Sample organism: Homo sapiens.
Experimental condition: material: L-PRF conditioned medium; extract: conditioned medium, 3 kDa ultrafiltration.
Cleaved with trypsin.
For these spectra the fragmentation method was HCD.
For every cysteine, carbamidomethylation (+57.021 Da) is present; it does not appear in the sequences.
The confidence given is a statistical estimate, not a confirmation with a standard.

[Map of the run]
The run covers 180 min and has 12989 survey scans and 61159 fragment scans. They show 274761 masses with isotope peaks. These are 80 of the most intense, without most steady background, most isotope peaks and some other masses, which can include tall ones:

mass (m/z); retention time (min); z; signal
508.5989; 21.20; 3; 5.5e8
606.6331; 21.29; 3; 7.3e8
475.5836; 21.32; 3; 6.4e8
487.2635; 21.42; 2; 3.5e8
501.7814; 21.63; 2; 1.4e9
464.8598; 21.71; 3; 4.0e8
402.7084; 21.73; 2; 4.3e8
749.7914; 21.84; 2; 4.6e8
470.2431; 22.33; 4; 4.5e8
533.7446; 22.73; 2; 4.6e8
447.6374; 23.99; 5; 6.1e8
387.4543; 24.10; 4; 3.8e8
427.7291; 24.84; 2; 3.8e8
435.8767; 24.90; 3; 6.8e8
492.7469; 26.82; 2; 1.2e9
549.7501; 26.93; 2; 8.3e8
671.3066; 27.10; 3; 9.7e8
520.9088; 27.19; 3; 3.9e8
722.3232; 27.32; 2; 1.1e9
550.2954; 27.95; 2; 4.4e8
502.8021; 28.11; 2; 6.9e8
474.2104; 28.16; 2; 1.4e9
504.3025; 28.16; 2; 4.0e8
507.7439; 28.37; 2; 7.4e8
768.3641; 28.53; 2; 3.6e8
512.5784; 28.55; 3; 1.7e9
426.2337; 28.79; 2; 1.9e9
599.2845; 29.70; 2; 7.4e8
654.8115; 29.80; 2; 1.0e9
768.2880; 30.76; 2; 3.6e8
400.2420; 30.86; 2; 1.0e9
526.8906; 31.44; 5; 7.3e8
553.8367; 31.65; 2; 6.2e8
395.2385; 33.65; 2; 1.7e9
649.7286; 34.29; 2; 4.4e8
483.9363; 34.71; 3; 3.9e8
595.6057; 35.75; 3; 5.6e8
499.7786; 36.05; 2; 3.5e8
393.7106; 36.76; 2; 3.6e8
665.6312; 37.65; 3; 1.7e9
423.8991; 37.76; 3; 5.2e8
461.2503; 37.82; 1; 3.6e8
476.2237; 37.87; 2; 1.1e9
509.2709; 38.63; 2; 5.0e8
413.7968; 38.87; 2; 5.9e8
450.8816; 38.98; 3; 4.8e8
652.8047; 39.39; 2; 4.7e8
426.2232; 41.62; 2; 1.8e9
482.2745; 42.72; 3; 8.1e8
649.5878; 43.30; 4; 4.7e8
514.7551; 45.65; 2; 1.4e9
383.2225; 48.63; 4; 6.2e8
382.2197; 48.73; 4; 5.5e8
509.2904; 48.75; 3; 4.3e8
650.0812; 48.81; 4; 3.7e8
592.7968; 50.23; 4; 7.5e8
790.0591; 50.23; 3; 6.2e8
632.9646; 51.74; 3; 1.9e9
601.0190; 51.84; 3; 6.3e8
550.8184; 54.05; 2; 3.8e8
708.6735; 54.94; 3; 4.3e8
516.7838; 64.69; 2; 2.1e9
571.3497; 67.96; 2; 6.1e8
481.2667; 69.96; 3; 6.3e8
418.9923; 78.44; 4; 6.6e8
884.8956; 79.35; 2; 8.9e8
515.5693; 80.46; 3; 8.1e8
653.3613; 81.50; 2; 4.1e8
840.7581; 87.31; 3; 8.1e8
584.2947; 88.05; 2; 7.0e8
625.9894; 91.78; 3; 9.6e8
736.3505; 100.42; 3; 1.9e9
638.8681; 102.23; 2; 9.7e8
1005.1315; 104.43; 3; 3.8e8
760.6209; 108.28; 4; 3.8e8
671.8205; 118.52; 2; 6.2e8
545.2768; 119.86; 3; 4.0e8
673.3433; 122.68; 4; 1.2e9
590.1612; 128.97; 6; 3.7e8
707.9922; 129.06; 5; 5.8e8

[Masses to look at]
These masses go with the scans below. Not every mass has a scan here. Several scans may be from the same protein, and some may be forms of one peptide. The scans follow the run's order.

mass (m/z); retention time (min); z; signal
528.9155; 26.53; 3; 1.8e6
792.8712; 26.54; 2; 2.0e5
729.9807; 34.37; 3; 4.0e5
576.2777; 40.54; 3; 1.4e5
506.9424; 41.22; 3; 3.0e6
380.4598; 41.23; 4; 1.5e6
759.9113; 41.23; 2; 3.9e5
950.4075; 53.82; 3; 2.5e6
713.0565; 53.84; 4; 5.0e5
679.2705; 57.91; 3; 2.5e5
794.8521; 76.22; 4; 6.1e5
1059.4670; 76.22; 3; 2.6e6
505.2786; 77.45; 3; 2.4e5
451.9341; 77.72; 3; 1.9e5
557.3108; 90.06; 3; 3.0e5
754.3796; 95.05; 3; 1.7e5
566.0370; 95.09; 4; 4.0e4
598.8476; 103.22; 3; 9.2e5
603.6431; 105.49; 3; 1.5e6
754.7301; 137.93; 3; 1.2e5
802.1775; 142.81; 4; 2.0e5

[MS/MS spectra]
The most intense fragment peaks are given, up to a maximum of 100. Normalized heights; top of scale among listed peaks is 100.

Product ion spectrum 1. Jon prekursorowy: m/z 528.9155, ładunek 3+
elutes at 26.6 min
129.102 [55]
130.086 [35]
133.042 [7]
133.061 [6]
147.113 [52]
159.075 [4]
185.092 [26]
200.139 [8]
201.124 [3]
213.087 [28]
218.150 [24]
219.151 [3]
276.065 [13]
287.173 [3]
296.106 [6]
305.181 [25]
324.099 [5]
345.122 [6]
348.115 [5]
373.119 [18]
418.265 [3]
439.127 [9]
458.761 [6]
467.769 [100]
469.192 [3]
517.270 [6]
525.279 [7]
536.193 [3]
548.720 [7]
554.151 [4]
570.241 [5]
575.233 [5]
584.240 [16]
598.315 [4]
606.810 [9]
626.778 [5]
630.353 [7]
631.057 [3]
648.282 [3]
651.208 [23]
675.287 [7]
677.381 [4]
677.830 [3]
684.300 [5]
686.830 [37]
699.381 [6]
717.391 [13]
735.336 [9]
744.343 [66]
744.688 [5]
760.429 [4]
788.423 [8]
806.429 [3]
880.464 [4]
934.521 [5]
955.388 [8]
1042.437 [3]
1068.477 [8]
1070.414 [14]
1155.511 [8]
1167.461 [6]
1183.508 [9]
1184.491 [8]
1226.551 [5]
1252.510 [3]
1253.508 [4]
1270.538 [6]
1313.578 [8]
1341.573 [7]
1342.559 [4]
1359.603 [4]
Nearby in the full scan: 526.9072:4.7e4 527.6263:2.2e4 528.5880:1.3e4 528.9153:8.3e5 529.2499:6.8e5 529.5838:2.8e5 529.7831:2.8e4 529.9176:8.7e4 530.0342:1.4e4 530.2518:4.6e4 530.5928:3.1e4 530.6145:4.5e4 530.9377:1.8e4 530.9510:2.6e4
Matches:
* PDCYDTRTSALSAK - high, 99%
Peak annotations: 129.102 = y1-H2O, 130.086 = y1-NH3, 133.042 = imm C(cam), 147.113 = y1, 159.075 = int SA, 185.092 = a2, 200.139 = y2-H2O, 201.124 = y2-NH3, 213.087 = b2, 218.150 = y2, 219.151 = y2 isotope, 276.065 = int DC, 287.173 = y3-H2O, 296.106 = int CY-CO, 305.181 = y3, 324.099 = int CY, 345.122 = a3, 373.119 = b3, 418.265 = y4, 439.127 = int DCY, 458.761 = y9-H2O 2+, 467.769 = y9 2+, 525.279 = y10 2+, 548.720 = b9 2+, 554.151 = int DCYD, 575.233 = b10-H2O 2+, 584.240 = b10 2+, 606.810 = y11 2+, 651.208 = b5, 675.287 = b12-H2O 2+, 677.381 = y7, 677.830 = y12-H2O 2+, 684.300 = b12 2+, 686.830 = y12 2+, 735.336 = y13-H2O 2+, 744.343 = y13 2+, 934.521 = y9, 1167.461 = b10

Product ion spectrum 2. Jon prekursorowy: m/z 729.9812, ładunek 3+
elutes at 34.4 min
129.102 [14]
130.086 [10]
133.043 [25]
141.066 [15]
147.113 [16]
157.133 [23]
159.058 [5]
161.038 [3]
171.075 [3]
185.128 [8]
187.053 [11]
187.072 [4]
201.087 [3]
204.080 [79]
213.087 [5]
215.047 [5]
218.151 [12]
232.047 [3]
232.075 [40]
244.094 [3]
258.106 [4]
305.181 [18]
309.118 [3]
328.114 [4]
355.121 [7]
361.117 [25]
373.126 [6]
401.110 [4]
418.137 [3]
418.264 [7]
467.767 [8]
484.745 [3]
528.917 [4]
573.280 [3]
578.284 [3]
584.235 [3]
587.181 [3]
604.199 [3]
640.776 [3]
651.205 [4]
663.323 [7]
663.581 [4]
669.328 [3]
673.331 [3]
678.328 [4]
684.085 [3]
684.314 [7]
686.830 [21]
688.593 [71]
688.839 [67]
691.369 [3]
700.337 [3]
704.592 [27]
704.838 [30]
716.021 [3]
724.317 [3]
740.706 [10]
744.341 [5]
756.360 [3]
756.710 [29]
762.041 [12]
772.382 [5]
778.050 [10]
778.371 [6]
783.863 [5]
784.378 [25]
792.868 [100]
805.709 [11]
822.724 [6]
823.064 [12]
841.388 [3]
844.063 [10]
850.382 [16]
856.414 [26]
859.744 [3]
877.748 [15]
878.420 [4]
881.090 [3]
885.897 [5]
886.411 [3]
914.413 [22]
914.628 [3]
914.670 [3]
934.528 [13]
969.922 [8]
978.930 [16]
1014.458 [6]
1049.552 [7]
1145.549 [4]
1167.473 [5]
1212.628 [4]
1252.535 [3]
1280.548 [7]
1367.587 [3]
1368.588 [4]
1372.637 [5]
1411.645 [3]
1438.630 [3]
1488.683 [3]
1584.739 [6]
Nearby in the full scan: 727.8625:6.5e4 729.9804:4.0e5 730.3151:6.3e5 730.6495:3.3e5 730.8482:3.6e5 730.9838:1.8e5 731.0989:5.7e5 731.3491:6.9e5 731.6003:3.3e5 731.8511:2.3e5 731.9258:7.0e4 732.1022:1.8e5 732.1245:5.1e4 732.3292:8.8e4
Relative to scan 1, the neutral mass is about 603.20 Da heavier. The peaks in common include scan 1's y1, y2, y3, y4, y9, y9 2+, y12 2+ and y13 2+.
Matches:
* CAEGADPDCYDTRTSALSAK - high, 99%
Peak annotations: 129.102 = y1-H2O, 130.086 = y1-NH3, 133.043 = a1, 147.113 = y1, 157.133 = int AL-CO, 185.128 = int AL, 187.072 = int EG, 201.087 = int AE, 204.080 = a2, 213.087 = int DP, 218.151 = y2, 232.075 = b2, 244.094 = int GAD, 258.106 = int AEG, 305.181 = y3, 328.114 = int DPD, 361.117 = b3, 418.137 = b4, 418.264 = y4, 467.767 = y9 2+, 604.199 = b6, 651.205 = int PDCYD, 686.830 = y12 2+, 744.341 = y13 2+, 783.863 = y14-H2O 2+, 792.868 = y14 2+, 850.382 = y15 2+, 885.897 = y16 2+, 914.413 = y17 2+, 934.528 = y9, 969.922 = y18-H2O 2+, 978.930 = y18 2+, 1014.458 = y19 2+, 1049.552 = y10, 1212.628 = y11, 1372.637 = y12, 1584.739 = y14

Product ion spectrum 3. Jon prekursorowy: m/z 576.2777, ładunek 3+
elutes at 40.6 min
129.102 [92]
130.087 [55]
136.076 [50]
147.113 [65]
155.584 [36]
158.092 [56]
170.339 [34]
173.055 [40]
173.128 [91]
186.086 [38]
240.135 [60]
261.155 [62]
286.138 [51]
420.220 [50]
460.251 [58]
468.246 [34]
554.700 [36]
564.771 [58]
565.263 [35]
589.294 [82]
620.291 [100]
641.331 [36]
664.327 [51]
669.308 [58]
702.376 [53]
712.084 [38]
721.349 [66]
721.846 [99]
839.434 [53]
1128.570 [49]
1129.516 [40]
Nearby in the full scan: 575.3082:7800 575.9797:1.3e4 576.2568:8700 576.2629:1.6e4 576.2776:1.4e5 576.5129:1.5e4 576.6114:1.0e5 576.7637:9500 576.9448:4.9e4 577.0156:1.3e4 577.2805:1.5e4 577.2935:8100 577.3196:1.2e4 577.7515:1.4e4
Matches:
* DGINAQGMTHLEAQNK - high, 99%
Peak annotations: 129.102 = y1-H2O, 130.087 = y1-NH3, 147.113 = y1, 158.092 = int NA-CO, 173.055 = b2, 186.086 = int NA, 261.155 = y2, 286.138 = b3, 420.220 = y7 2+, 460.251 = y4, 564.771 = y10 2+, 589.294 = y5, 620.291 = y11-NH3 2+, 664.327 = y12 2+, 702.376 = y6, 721.349 = y13 2+, 721.846 = y13 2+ isotope, 839.434 = y7

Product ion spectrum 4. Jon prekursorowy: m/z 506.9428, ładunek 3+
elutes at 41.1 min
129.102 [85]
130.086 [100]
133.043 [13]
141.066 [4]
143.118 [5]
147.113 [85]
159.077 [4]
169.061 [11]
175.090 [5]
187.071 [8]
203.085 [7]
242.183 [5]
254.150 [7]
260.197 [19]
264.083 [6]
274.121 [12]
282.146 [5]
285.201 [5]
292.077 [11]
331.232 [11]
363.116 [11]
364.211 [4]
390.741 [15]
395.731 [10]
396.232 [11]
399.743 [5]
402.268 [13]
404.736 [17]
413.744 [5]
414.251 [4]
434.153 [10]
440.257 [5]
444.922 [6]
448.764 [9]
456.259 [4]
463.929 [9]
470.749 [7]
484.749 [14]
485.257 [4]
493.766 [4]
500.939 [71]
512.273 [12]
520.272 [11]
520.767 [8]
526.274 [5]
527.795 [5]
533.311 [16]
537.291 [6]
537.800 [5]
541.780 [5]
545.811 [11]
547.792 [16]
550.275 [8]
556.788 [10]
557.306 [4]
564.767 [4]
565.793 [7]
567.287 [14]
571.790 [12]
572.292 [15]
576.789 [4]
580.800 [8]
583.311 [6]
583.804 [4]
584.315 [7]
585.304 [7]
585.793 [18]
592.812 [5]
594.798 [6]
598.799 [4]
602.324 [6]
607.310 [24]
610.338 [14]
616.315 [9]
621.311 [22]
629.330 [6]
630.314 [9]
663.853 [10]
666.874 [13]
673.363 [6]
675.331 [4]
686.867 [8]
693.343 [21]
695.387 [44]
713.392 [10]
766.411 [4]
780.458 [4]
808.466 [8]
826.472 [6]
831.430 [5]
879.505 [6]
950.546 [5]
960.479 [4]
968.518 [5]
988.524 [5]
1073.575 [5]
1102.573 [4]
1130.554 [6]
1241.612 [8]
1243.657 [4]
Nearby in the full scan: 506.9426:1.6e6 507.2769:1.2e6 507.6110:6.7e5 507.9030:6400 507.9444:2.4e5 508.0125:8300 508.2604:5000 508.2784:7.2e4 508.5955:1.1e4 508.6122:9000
Matches:
* EGLERKLCMAALK - high, 99%
Peak annotations: 129.102 = y1-H2O, 130.086 = y1-NH3, 133.043 = imm C(cam), 147.113 = y1, 159.077 = a2, 169.061 = b2-H2O, 175.090 = int MA-CO, 187.071 = b2, 203.085 = int MA, 260.197 = y2, 264.083 = int CM-CO, 274.121 = int LC, 282.146 = b3-H2O, 285.201 = int RK, 292.077 = int CM, 331.232 = y3, 363.116 = int CMA, 402.268 = y4, 404.736 = b7-H2O 2+, 413.744 = b7 2+, 434.153 = int CMAA, 444.922 = y11 3+, 456.259 = int GLER, 463.929 = y12 3+, 484.749 = b8-H2O 2+, 493.766 = b8 2+, 500.939 = parent-H2O 3+, 533.311 = y5, 537.291 = y9-NH3 2+, 545.811 = y9 2+, 550.275 = b9-H2O 2+, 557.306 = a5, 567.287 = b5-H2O, 585.304 = b5, 585.793 = b10-H2O 2+, 594.798 = b10 2+, 610.338 = y10 2+, 621.311 = b11-H2O 2+, 630.314 = b11 2+, 666.874 = y11 2+, 686.867 = b12 2+, 693.343 = y6, 695.387 = y12 2+, 713.392 = b6, 808.466 = b7-H2O, 826.472 = b7, 1073.575 = y9-NH3, 1241.612 = b11-H2O

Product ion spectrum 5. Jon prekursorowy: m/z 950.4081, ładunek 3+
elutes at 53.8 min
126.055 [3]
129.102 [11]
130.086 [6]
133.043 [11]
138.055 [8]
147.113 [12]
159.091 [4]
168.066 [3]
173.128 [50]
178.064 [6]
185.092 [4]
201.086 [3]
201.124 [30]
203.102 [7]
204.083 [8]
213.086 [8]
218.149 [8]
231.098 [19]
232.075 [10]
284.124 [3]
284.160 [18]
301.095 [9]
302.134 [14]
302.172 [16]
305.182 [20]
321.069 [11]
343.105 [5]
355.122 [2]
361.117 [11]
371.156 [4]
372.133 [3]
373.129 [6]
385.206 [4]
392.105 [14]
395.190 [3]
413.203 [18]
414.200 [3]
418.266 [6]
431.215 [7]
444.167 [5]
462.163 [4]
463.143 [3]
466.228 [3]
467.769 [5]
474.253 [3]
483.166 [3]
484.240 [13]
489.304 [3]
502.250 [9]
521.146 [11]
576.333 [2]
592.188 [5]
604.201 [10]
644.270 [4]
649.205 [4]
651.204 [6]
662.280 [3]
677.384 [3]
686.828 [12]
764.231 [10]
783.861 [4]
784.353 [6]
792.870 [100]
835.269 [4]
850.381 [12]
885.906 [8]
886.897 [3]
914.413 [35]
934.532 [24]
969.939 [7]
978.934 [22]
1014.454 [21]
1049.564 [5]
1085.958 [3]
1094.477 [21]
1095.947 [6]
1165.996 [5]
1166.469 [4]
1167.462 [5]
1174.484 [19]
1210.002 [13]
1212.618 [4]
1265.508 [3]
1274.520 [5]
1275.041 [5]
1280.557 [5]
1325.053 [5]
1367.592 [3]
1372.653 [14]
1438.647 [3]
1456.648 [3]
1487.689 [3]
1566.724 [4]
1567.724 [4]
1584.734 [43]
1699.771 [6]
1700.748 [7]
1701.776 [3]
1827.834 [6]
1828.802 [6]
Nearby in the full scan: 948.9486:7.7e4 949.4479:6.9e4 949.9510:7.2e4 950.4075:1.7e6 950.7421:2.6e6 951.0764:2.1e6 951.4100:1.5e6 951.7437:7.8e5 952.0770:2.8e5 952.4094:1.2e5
Relative to scan 2, this peptide measures about 661.28 Da heavier. Shared peaks include scan 2's y12 2+, y14, y14 2+, y15 2+, y16 2+, y17 2+, y18 2+ and y19 2+.
Matches:
* SLTEACCAEGADPDCYDTRTSALSAK - high, 99%
Peak annotations: 129.102 = y1-H2O, 130.086 = y1-NH3, 133.043 = imm C(cam), 147.113 = y1, 173.128 = a2, 185.092 = int DP-CO, 201.086 = int EA, 201.124 = b2, 203.102 = int TE-CO, 213.086 = int DP, 218.149 = y2, 231.098 = int TE, 232.075 = int AC, 284.124 = int ADP, 284.160 = b3-H2O, 302.134 = int TEA, 302.172 = b3, 305.182 = y3, 321.069 = int CC, 343.105 = int EAC-H2O, 361.117 = int EAC, 392.105 = int ACC, 413.203 = b4-H2O, 418.266 = y4, 431.215 = b4, 462.163 = int TEAC, 463.143 = int ACCA, 467.769 = y9 2+, 474.253 = a5, 484.240 = b5-H2O, 489.304 = y5, 502.250 = b5, 521.146 = int EACC, 576.333 = y6, 644.270 = b6-H2O, 651.204 = int PDCYD, 662.280 = b6, 677.384 = y7, 686.828 = y12 2+, 783.861 = y14-H2O 2+, 784.353 = y14-NH3 2+, 792.870 = y14 2+, 850.381 = y15 2+, 885.906 = y16 2+, 914.413 = y17 2+, 934.532 = y9, 969.939 = y18-H2O 2+, 978.934 = y18 2+, 1014.454 = y19 2+, 1049.564 = y10, 1085.958 = y20-NH3 2+, 1094.477 = y20 2+, 1174.484 = y21 2+, 1210.002 = y22 2+, 1212.618 = y11, 1265.508 = y23-H2O 2+, 1274.520 = y23 2+, 1325.053 = y24 2+, 1372.653 = y12, 1487.689 = y13, 1566.724 = y14-H2O, 1567.724 = y14-NH3, 1584.734 = y14, 1699.771 = y15, 1827.834 = y17

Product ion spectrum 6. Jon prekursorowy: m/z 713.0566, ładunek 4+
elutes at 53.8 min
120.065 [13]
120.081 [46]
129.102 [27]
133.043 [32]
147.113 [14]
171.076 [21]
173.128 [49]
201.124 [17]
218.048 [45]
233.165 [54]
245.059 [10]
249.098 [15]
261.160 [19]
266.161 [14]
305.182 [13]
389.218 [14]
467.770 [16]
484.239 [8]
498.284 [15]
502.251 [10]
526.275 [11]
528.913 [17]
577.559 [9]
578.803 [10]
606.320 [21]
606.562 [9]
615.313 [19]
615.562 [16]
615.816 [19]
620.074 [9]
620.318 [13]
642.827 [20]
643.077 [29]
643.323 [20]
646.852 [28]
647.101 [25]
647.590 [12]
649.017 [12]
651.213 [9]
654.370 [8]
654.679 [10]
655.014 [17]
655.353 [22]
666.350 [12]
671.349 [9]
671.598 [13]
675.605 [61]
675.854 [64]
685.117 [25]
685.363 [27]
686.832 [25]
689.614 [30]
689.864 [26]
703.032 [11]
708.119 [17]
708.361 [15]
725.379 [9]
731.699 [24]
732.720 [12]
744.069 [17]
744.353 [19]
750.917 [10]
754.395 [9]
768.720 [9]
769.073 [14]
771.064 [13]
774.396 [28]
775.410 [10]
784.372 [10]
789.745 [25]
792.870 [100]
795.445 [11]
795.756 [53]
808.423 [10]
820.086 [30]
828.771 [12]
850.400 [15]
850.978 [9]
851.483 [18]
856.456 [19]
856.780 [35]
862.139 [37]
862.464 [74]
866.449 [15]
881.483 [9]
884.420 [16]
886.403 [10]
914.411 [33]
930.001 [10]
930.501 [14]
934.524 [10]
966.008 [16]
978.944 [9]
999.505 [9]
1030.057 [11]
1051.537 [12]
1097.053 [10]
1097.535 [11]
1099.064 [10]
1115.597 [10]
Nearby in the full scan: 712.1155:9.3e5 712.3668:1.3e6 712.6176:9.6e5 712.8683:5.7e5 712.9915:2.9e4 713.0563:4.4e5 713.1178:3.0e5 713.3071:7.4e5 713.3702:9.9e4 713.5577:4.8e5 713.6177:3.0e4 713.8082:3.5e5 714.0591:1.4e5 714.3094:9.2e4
The same neutral mass as scan 5, in a different charge state and at about the same time. Shared peaks include scan 5's y1, y3, y9, y9 2+, y12 2+, y14 2+, y17 2+ and y18 2+.
Matches:
* SLTEACCAEGADPDCYDTRTSALSAK - fairly high, 90%
Peak annotations: 129.102 = y1-H2O, 133.043 = imm C(cam), 147.113 = y1, 173.128 = a2, 201.124 = b2, 305.182 = y3, 467.770 = y9 2+, 484.239 = b5-H2O, 502.251 = b5, 528.913 = y14 3+, 686.832 = y12 2+, 744.353 = y13 2+, 792.870 = y14 2+, 914.411 = y17 2+, 934.524 = y9, 978.944 = y18 2+

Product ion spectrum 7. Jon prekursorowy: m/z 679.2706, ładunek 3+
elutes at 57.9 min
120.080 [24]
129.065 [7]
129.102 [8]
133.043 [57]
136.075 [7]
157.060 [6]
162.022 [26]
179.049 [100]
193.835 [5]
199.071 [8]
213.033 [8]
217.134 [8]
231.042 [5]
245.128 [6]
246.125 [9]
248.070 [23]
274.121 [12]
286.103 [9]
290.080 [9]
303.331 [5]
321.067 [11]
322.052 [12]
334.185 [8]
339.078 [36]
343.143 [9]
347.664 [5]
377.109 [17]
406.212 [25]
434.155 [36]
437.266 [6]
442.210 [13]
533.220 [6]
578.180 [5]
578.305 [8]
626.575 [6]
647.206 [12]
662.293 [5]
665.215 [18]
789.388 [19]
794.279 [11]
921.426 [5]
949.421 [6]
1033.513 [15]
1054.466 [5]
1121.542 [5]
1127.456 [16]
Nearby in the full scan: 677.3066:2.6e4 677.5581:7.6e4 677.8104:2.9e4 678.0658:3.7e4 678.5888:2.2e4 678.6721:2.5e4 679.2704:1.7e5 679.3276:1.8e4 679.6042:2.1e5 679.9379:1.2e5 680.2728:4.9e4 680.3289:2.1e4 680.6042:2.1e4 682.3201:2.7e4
Matches:
* SCESNSPFPVHPGTAECC - fairly high, 90%
Peak annotations: 120.080 = imm F, 133.043 = imm C(cam), 179.049 = y1, 248.070 = b2, 321.067 = y2-H2O, 334.185 = int PVH, 339.078 = y2, 377.109 = b3, 578.180 = b5, 578.305 = int PFPVH, 647.206 = b6-H2O, 665.215 = b6, 794.279 = y7, 1127.456 = y10

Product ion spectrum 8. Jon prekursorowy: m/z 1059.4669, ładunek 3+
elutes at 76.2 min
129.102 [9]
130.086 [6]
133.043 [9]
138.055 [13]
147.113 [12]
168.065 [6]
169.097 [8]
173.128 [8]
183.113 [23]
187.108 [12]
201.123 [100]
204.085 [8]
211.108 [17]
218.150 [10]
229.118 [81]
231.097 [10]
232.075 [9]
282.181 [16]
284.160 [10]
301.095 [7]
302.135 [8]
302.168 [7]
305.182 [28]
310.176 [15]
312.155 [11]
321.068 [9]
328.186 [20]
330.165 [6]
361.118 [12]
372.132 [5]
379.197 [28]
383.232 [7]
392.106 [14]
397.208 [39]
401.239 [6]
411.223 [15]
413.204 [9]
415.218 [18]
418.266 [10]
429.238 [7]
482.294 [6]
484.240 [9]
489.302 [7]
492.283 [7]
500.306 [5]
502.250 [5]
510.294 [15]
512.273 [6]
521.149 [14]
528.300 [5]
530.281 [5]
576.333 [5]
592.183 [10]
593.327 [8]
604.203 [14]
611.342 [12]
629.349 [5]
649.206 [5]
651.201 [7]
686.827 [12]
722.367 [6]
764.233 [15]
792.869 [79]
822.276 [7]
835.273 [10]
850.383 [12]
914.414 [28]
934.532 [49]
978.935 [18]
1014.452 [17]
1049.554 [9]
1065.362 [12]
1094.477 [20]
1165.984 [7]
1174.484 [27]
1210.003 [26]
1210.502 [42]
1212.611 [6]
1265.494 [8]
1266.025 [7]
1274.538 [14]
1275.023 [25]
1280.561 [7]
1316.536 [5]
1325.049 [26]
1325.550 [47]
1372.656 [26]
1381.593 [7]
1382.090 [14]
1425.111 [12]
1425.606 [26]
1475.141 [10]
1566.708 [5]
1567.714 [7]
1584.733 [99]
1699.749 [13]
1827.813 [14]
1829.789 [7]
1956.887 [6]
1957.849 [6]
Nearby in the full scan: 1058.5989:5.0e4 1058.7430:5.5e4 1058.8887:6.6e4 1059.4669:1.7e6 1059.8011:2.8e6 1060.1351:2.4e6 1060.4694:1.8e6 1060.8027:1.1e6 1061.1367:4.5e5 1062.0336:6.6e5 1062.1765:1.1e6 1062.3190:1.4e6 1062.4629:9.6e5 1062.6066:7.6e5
Relative to scan 5, the neutral mass is about 327.18 Da heavier. The peaks in common include scan 5's y17, y17 2+, y18 2+, y19 2+, y20 2+, y21 2+, y22 2+ and y24 2+. Moved by the same mass: scan 5's b2 to 528.300 (b5 here), b3 to 629.349 (b6 here).
Matches:
* EVVSLTEACCAEGADPDCYDTRTSALSAK - high, 99%
Peak annotations: 129.102 = y1-H2O, 130.086 = y1-NH3, 133.043 = imm C(cam), 147.113 = y1, 169.097 = int VS-H2O, 187.108 = int VS, 201.123 = a2, 211.108 = b2-H2O, 218.150 = y2, 229.118 = b2, 231.097 = int TE, 232.075 = int AC, 302.135 = int TEA, 305.182 = y3, 310.176 = b3-H2O, 321.068 = int CC, 328.186 = b3, 361.118 = int EAC, 392.106 = int ACC, 397.208 = b4-H2O, 401.239 = y4-NH3, 415.218 = b4, 418.266 = y4, 489.302 = y5, 500.306 = a5, 510.294 = b5-H2O, 521.149 = int EACC, 528.300 = b5, 576.333 = y6, 611.342 = b6-H2O, 629.349 = b6, 686.827 = y12 2+, 792.869 = y14 2+, 850.383 = y15 2+, 914.414 = y17 2+, 934.532 = y9, 978.935 = y18 2+, 1014.452 = y19 2+, 1049.554 = y10, 1094.477 = y20 2+, 1174.484 = y21 2+, 1210.003 = y22 2+, 1210.502 = y22 2+ isotope, 1212.611 = y11, 1316.536 = y24-NH3 2+, 1325.049 = y24 2+, 1325.550 = y24 2+ isotope, 1372.656 = y12, 1381.593 = y25 2+, 1382.090 = y25 2+ isotope, 1425.111 = y26 2+, 1425.606 = y26 2+ isotope, 1566.708 = y14-H2O, 1567.714 = y14-NH3, 1584.733 = y14, 1699.749 = y15, 1827.813 = y17

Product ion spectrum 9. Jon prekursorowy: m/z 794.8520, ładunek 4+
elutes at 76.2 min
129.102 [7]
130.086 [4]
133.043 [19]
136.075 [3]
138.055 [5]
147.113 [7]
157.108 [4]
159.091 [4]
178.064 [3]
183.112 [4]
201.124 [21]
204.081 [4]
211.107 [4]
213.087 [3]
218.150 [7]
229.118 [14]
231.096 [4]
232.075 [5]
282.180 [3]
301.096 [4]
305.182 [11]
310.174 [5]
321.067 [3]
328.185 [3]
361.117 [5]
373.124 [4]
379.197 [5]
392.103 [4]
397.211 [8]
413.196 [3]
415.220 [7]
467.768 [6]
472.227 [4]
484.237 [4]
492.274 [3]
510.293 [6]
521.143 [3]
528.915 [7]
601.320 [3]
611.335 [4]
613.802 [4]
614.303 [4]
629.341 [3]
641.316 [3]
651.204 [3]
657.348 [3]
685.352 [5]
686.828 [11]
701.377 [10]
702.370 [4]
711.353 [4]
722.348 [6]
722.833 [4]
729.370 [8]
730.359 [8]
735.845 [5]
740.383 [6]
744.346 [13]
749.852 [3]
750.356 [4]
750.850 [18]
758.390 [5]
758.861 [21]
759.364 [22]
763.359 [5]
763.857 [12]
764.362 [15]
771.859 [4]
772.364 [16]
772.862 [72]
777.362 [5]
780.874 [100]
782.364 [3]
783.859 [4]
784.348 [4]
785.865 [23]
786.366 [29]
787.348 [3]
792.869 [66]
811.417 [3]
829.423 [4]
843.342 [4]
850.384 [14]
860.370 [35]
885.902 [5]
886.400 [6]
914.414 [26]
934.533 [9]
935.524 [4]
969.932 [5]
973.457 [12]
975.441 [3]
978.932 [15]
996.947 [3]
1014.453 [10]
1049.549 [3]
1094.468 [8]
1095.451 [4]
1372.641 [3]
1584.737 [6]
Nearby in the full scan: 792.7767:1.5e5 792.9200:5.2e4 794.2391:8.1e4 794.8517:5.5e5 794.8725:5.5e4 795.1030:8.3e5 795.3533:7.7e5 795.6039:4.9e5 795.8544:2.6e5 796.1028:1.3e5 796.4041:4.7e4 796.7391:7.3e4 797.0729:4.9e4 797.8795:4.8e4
The same neutral mass as scan 8, at another charge and at about the same time. Shared peaks include that scan's y12 2+, y14, y14 2+, y15 2+, y17 2+, y18 2+, y19 2+ and y20 2+.
Matches:
* EVVSLTEACCAEGADPDCYDTRTSALSAK - high, 99%
Peak annotations: 129.102 = y1-H2O, 130.086 = y1-NH3, 133.043 = imm C(cam), 136.075 = imm Y, 147.113 = y1, 201.124 = a2, 211.107 = b2-H2O, 218.150 = y2, 229.118 = b2, 305.182 = y3, 310.174 = b3-H2O, 328.185 = b3, 361.117 = int EAC, 392.103 = int ACC, 397.211 = b4-H2O, 415.220 = b4, 467.768 = y9 2+, 510.293 = b5-H2O, 528.915 = y14 3+, 611.335 = b6-H2O, 629.341 = b6, 651.204 = int PDCYD, 686.828 = y12 2+, 740.383 = b7-H2O, 744.346 = y13 2+, 758.390 = b7, 783.859 = y14-H2O 2+, 784.348 = y14-NH3 2+, 792.869 = y14 2+, 811.417 = b8-H2O, 829.423 = b8, 850.384 = y15 2+, 885.902 = y16 2+, 886.400 = y16 2+ isotope, 914.414 = y17 2+, 934.533 = y9, 969.932 = y18-H2O 2+, 978.932 = y18 2+, 1014.453 = y19 2+, 1049.549 = y10, 1094.468 = y20 2+, 1372.641 = y12, 1584.737 = y14

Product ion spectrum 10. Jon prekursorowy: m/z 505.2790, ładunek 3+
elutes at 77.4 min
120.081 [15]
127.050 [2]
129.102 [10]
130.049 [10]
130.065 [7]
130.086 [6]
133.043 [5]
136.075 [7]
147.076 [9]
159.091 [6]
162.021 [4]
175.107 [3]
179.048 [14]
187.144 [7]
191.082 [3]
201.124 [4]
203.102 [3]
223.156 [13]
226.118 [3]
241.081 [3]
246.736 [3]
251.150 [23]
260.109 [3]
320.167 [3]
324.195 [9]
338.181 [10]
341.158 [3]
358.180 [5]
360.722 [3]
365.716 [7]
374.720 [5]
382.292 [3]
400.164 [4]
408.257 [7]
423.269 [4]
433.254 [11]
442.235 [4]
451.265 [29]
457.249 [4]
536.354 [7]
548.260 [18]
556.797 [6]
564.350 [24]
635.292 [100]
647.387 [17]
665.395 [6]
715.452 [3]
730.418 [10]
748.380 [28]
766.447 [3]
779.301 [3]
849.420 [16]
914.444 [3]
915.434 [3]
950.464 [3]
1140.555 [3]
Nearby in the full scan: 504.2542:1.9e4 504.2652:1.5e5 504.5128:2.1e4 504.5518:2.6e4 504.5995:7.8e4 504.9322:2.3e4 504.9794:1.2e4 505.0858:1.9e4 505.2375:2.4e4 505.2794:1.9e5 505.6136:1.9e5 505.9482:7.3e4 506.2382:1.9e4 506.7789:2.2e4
Matches:
* HLSLLTTLSNRVC - high, 99%
Peak annotations: 133.043 = imm C(cam), 175.107 = int TT-CO, 179.048 = y1, 201.124 = int LS, 203.102 = int TT, 223.156 = a2, 251.150 = b2, 320.167 = b3-H2O, 324.195 = b6-H2O 2+, 338.181 = b3, 358.180 = int SNR, 374.720 = b7-H2O 2+, 423.269 = a4, 433.254 = b4-H2O, 451.265 = b4, 457.249 = int SNRV, 536.354 = a5, 548.260 = y4, 564.350 = b5, 635.292 = y5, 647.387 = b6-H2O, 665.395 = b6, 748.380 = y6, 766.447 = b7, 849.420 = y7, 950.464 = y8

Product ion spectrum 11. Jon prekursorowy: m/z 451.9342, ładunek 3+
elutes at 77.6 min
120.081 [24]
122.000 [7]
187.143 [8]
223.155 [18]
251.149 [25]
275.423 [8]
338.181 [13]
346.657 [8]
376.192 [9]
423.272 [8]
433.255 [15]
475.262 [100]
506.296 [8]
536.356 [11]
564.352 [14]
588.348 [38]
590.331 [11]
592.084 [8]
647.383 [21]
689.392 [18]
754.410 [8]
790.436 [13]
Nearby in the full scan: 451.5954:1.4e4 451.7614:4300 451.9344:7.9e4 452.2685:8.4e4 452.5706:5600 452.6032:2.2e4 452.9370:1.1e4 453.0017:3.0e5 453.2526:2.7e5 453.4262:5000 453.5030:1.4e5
Against scan 10, the neutral mass is about 160.03 Da lighter. Shared peaks include scan 10's b2, b3 and b5. Moved by the same mass: that scan's y5 to 475.262 (y4 here), y6 to 588.348 (y5 here), y7 to 689.392 (y6 here), y8 to 790.436 (y7 here).
Matches:
* HLSLLTTLSNRV - high, 99%
Peak annotations: 223.155 = a2, 251.149 = b2, 338.181 = b3, 433.255 = b4-H2O, 475.262 = y4, 536.356 = a5, 564.352 = b5, 588.348 = y5, 647.383 = b6-H2O, 689.392 = y6, 790.436 = y7

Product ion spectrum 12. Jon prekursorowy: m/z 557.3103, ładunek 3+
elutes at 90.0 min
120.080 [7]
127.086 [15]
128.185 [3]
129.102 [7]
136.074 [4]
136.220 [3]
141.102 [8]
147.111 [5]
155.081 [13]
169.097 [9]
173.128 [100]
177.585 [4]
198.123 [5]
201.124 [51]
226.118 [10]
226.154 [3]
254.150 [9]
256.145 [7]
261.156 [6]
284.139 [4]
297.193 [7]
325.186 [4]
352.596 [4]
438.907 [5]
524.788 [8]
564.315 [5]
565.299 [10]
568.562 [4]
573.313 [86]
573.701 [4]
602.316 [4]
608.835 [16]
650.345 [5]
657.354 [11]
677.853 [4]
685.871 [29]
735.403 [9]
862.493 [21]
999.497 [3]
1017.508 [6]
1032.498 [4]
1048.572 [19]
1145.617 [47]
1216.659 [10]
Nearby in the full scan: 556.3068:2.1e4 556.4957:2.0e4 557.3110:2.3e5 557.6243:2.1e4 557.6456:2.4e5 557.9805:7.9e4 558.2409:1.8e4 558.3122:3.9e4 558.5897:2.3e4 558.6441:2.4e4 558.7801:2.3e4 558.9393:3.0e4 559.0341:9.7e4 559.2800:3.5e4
Matches:
* SLVGPAPWGFRLQGGK - high, 99%
Peak annotations: 120.080 = imm F, 127.086 = int GP-CO, 129.102 = y1-H2O, 141.102 = int PA-CO, 147.111 = y1, 155.081 = int GP, 169.097 = int PA, 173.128 = a2, 201.124 = b2, 226.118 = int GPA, 254.150 = int VGP, 256.145 = int PW-CO, 261.156 = y3, 284.139 = int PW, 325.186 = int VGPA, 524.788 = y9 2+, 573.313 = y10 2+, 608.835 = y11 2+, 657.354 = y12 2+, 685.871 = y13 2+, 735.403 = y14 2+, 862.493 = y8, 1048.572 = y9, 1145.617 = y10, 1216.659 = y11

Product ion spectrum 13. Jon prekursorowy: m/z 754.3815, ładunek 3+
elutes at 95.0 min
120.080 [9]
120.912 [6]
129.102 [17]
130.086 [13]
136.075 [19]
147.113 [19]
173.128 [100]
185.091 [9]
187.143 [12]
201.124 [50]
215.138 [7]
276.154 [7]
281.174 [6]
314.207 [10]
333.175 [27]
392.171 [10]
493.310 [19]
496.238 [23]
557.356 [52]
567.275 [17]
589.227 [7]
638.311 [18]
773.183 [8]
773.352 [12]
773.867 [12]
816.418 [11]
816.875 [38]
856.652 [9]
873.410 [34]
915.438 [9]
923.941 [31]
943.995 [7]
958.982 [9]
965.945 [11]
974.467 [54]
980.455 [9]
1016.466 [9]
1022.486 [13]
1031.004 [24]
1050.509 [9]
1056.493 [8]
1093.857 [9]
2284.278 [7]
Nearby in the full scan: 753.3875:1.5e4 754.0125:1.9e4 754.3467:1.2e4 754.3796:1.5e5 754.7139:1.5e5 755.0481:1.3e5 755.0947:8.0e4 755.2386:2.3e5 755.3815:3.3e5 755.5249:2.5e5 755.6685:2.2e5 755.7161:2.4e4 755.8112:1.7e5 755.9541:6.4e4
Matches:
* SLLTTLSNRVCSQYAAYGEK - high, 99%
Peak annotations: 129.102 = y1-H2O, 130.086 = y1-NH3, 136.075 = imm Y, 147.113 = y1, 173.128 = a2, 187.143 = int LT-CO, 201.124 = b2, 215.138 = int LT, 276.154 = y2, 314.207 = b3, 333.175 = y3, 496.238 = y4, 567.275 = y5, 638.311 = y6, 773.352 = y13 2+, 816.875 = y14 2+, 873.410 = y15 2+, 915.438 = y16-NH3 2+, 923.941 = y16 2+, 965.945 = y17-NH3 2+, 974.467 = y17 2+, 1016.466 = y9, 1022.486 = y18-NH3 2+, 1031.004 = y18 2+

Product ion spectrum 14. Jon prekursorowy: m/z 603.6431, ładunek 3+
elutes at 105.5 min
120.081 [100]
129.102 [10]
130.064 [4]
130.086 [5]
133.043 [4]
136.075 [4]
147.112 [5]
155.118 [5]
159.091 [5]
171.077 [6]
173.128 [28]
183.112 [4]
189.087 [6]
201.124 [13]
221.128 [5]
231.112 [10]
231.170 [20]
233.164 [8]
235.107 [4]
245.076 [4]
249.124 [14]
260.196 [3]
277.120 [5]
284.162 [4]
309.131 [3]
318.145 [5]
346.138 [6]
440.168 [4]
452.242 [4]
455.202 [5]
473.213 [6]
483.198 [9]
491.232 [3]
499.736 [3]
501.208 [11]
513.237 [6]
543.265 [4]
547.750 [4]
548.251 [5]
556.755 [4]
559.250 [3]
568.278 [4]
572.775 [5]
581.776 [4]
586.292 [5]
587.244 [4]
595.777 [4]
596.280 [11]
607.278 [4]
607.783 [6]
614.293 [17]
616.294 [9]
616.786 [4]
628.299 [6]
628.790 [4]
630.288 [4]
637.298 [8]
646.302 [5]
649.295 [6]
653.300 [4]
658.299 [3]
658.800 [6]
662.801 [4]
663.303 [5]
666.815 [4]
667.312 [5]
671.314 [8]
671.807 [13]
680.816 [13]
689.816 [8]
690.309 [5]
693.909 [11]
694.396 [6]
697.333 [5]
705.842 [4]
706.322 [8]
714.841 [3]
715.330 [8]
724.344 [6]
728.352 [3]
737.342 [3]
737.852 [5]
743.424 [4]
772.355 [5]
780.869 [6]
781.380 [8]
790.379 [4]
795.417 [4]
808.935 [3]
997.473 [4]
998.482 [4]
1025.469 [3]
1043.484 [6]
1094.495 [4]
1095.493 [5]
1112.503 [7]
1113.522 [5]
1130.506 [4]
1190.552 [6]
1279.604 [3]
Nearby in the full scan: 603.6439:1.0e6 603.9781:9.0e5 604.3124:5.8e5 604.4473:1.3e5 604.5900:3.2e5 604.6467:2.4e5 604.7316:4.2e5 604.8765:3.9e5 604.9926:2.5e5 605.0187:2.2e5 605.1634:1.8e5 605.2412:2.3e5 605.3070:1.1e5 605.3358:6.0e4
Matches:
* EFSHLGKEDFTSLSLV - high, 99%
Peak annotations: 120.081 = imm F, 231.170 = y2, 249.124 = a2, 277.120 = b2, 346.138 = b3-H2O, 473.213 = a4, 483.198 = b4-H2O, 501.208 = b4, 513.237 = b9-H2O 2+, 595.777 = b10 2+, 596.280 = b5-H2O, 614.293 = b5, 637.298 = b11-H2O 2+, 646.302 = b11 2+, 653.300 = b6-H2O, 671.314 = b6, 680.816 = b12-H2O 2+, 689.816 = b12 2+, 737.852 = b13-NH3 2+, 780.869 = b14-H2O 2+, 1025.469 = b9-H2O, 1043.484 = b9, 1190.552 = b10

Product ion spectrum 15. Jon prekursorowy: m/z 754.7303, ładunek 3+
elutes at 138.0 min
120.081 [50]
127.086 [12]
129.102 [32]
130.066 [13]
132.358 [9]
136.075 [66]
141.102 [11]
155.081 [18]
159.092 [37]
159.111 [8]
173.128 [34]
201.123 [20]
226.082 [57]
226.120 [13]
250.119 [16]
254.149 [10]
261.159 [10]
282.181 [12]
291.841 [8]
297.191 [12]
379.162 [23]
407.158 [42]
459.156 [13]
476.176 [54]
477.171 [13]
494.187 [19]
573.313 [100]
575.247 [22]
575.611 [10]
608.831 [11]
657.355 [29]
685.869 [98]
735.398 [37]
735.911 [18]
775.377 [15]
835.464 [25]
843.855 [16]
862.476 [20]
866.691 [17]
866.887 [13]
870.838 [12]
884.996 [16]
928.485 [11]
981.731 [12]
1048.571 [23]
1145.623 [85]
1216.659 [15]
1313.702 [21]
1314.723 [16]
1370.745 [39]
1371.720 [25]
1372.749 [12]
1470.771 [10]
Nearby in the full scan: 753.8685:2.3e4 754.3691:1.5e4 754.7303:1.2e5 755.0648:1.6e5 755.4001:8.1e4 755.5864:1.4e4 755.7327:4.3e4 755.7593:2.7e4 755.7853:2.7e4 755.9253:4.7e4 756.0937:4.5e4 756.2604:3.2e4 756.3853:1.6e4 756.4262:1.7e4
Relative to scan 12, the neutral mass is about 592.26 Da heavier. The peaks in common include scan 12's y9, y10, y10 2+, y11, y11 2+, y12 2+, y13 2+ and y14 2+.
Matches:
* (+42.01)-SNYSVSLVGPAPWGFRLQGGK - high, 99%
Peak annotations: 120.081 = imm F, 127.086 = int GP-CO, 129.102 = y1-H2O, 136.075 = imm Y, 155.081 = int GP, 159.092 = imm W, 173.128 = int SL-CO, 201.123 = int SL, 226.082 = b2-H2O, 226.120 = int GPA, 254.149 = int VGP, 261.159 = y3, 379.162 = a3, 407.158 = b3, 476.176 = b4-H2O, 477.171 = b4-NH3, 494.187 = b4, 573.313 = y10 2+, 575.247 = b5-H2O, 608.831 = y11 2+, 657.355 = y12 2+, 685.869 = y13 2+, 735.398 = y14 2+, 775.377 = b7-H2O, 835.464 = y16 2+, 862.476 = y8, 884.996 = y17 2+, 928.485 = b17-H2O 2+, 1048.571 = y9, 1145.623 = y10, 1216.659 = y11, 1313.702 = y12, 1370.745 = y13

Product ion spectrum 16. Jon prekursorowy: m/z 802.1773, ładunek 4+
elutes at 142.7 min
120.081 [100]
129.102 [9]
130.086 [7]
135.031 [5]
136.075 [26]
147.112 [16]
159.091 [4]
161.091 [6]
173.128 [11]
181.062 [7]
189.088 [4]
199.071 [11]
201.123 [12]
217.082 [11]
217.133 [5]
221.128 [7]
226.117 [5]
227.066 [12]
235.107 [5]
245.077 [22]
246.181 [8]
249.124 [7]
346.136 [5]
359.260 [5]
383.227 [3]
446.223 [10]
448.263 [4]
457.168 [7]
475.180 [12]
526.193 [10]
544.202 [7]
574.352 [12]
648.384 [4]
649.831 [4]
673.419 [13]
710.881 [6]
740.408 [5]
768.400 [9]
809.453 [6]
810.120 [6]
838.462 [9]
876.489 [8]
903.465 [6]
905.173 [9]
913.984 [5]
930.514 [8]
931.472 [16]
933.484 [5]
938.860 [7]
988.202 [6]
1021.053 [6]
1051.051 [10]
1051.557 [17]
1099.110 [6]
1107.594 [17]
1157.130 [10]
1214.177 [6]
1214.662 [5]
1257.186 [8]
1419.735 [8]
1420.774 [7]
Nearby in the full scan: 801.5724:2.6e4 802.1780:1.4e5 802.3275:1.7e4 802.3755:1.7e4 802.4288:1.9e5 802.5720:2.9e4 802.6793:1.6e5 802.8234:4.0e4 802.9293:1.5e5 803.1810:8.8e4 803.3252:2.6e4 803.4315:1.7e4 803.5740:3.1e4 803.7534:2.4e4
Matches:
* EDFTSLSLVLYSRKFPSGTFEQVSQLVK - high, 99%
Peak annotations: 120.081 = imm F, 129.102 = y1-H2O, 130.086 = y1-NH3, 136.075 = imm Y, 147.112 = y1, 161.091 = int TS-CO, 173.128 = int SL-CO, 189.088 = int TS, 201.123 = int SL, 217.082 = a2, 221.128 = int FT-CO, 227.066 = b2-H2O, 245.077 = b2, 246.181 = y2, 249.124 = int FT, 359.260 = y3, 475.180 = b4-H2O, 574.352 = y5, 673.419 = y6, 809.453 = y21 3+, 838.462 = y22 3+, 905.173 = y24 3+, 930.514 = y8, 933.484 = b16-H2O 2+, 938.860 = y25 3+, 1051.051 = y18 2+, 1051.557 = y18 2+ isotope, 1107.594 = y19 2+, 1157.130 = y20 2+, 1257.186 = y22 2+, 1419.735 = y13

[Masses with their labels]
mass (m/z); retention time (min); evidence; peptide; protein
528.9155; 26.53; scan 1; PDCYDTRTSALSAK; GC
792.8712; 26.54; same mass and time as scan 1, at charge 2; PDCYDTRTSALSAK; GC
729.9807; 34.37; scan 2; CAEGADPDCYDTRTSALSAK; GC
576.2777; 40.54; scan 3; DGINAQGMTHLEAQNK; PDLIM5
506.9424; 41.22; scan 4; EGLERKLCMAALK; GC
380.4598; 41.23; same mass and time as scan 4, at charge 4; EGLERKLCMAALK; GC
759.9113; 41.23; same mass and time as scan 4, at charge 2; EGLERKLCMAALK; GC
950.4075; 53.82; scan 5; SLTEACCAEGADPDCYDTRTSALSAK; GC
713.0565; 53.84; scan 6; SLTEACCAEGADPDCYDTRTSALSAK; GC
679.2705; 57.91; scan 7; SCESNSPFPVHPGTAECC; GC
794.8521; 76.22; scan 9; EVVSLTEACCAEGADPDCYDTRTSALSAK; GC
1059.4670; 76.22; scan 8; EVVSLTEACCAEGADPDCYDTRTSALSAK; GC
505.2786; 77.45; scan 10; HLSLLTTLSNRVC; GC
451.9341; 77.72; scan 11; HLSLLTTLSNRV; GC
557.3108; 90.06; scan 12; SLVGPAPWGFRLQGGK; PDLIM5
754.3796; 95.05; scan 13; SLLTTLSNRVCSQYAAYGEK; GC
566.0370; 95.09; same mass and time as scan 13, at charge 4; SLLTTLSNRVCSQYAAYGEK; GC
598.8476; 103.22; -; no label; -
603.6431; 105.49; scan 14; EFSHLGKEDFTSLSLV; GC
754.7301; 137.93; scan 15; (+42.01)-SNYSVSLVGPAPWGFRLQGGK; PDLIM5
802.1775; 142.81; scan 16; EDFTSLSLVLYSRKFPSGTFEQVSQLVK; GC

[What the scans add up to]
- Scans 1, 2, 4, 5, 6, 7, 8, 9, 10, 11, 13, 14 and 16: 11 peptides of Vitamin D-binding protein (GC, P02774). These scans cover residues 31-112, 115-127 and 208-229 of its 474 residues.
- Scans 3, 12 and 15: 3 peptides of PDZ and LIM domain protein 5 (PDLIM5, Q96HC4). These scans cover residues 2-22 and 54-69 of its 596 residues.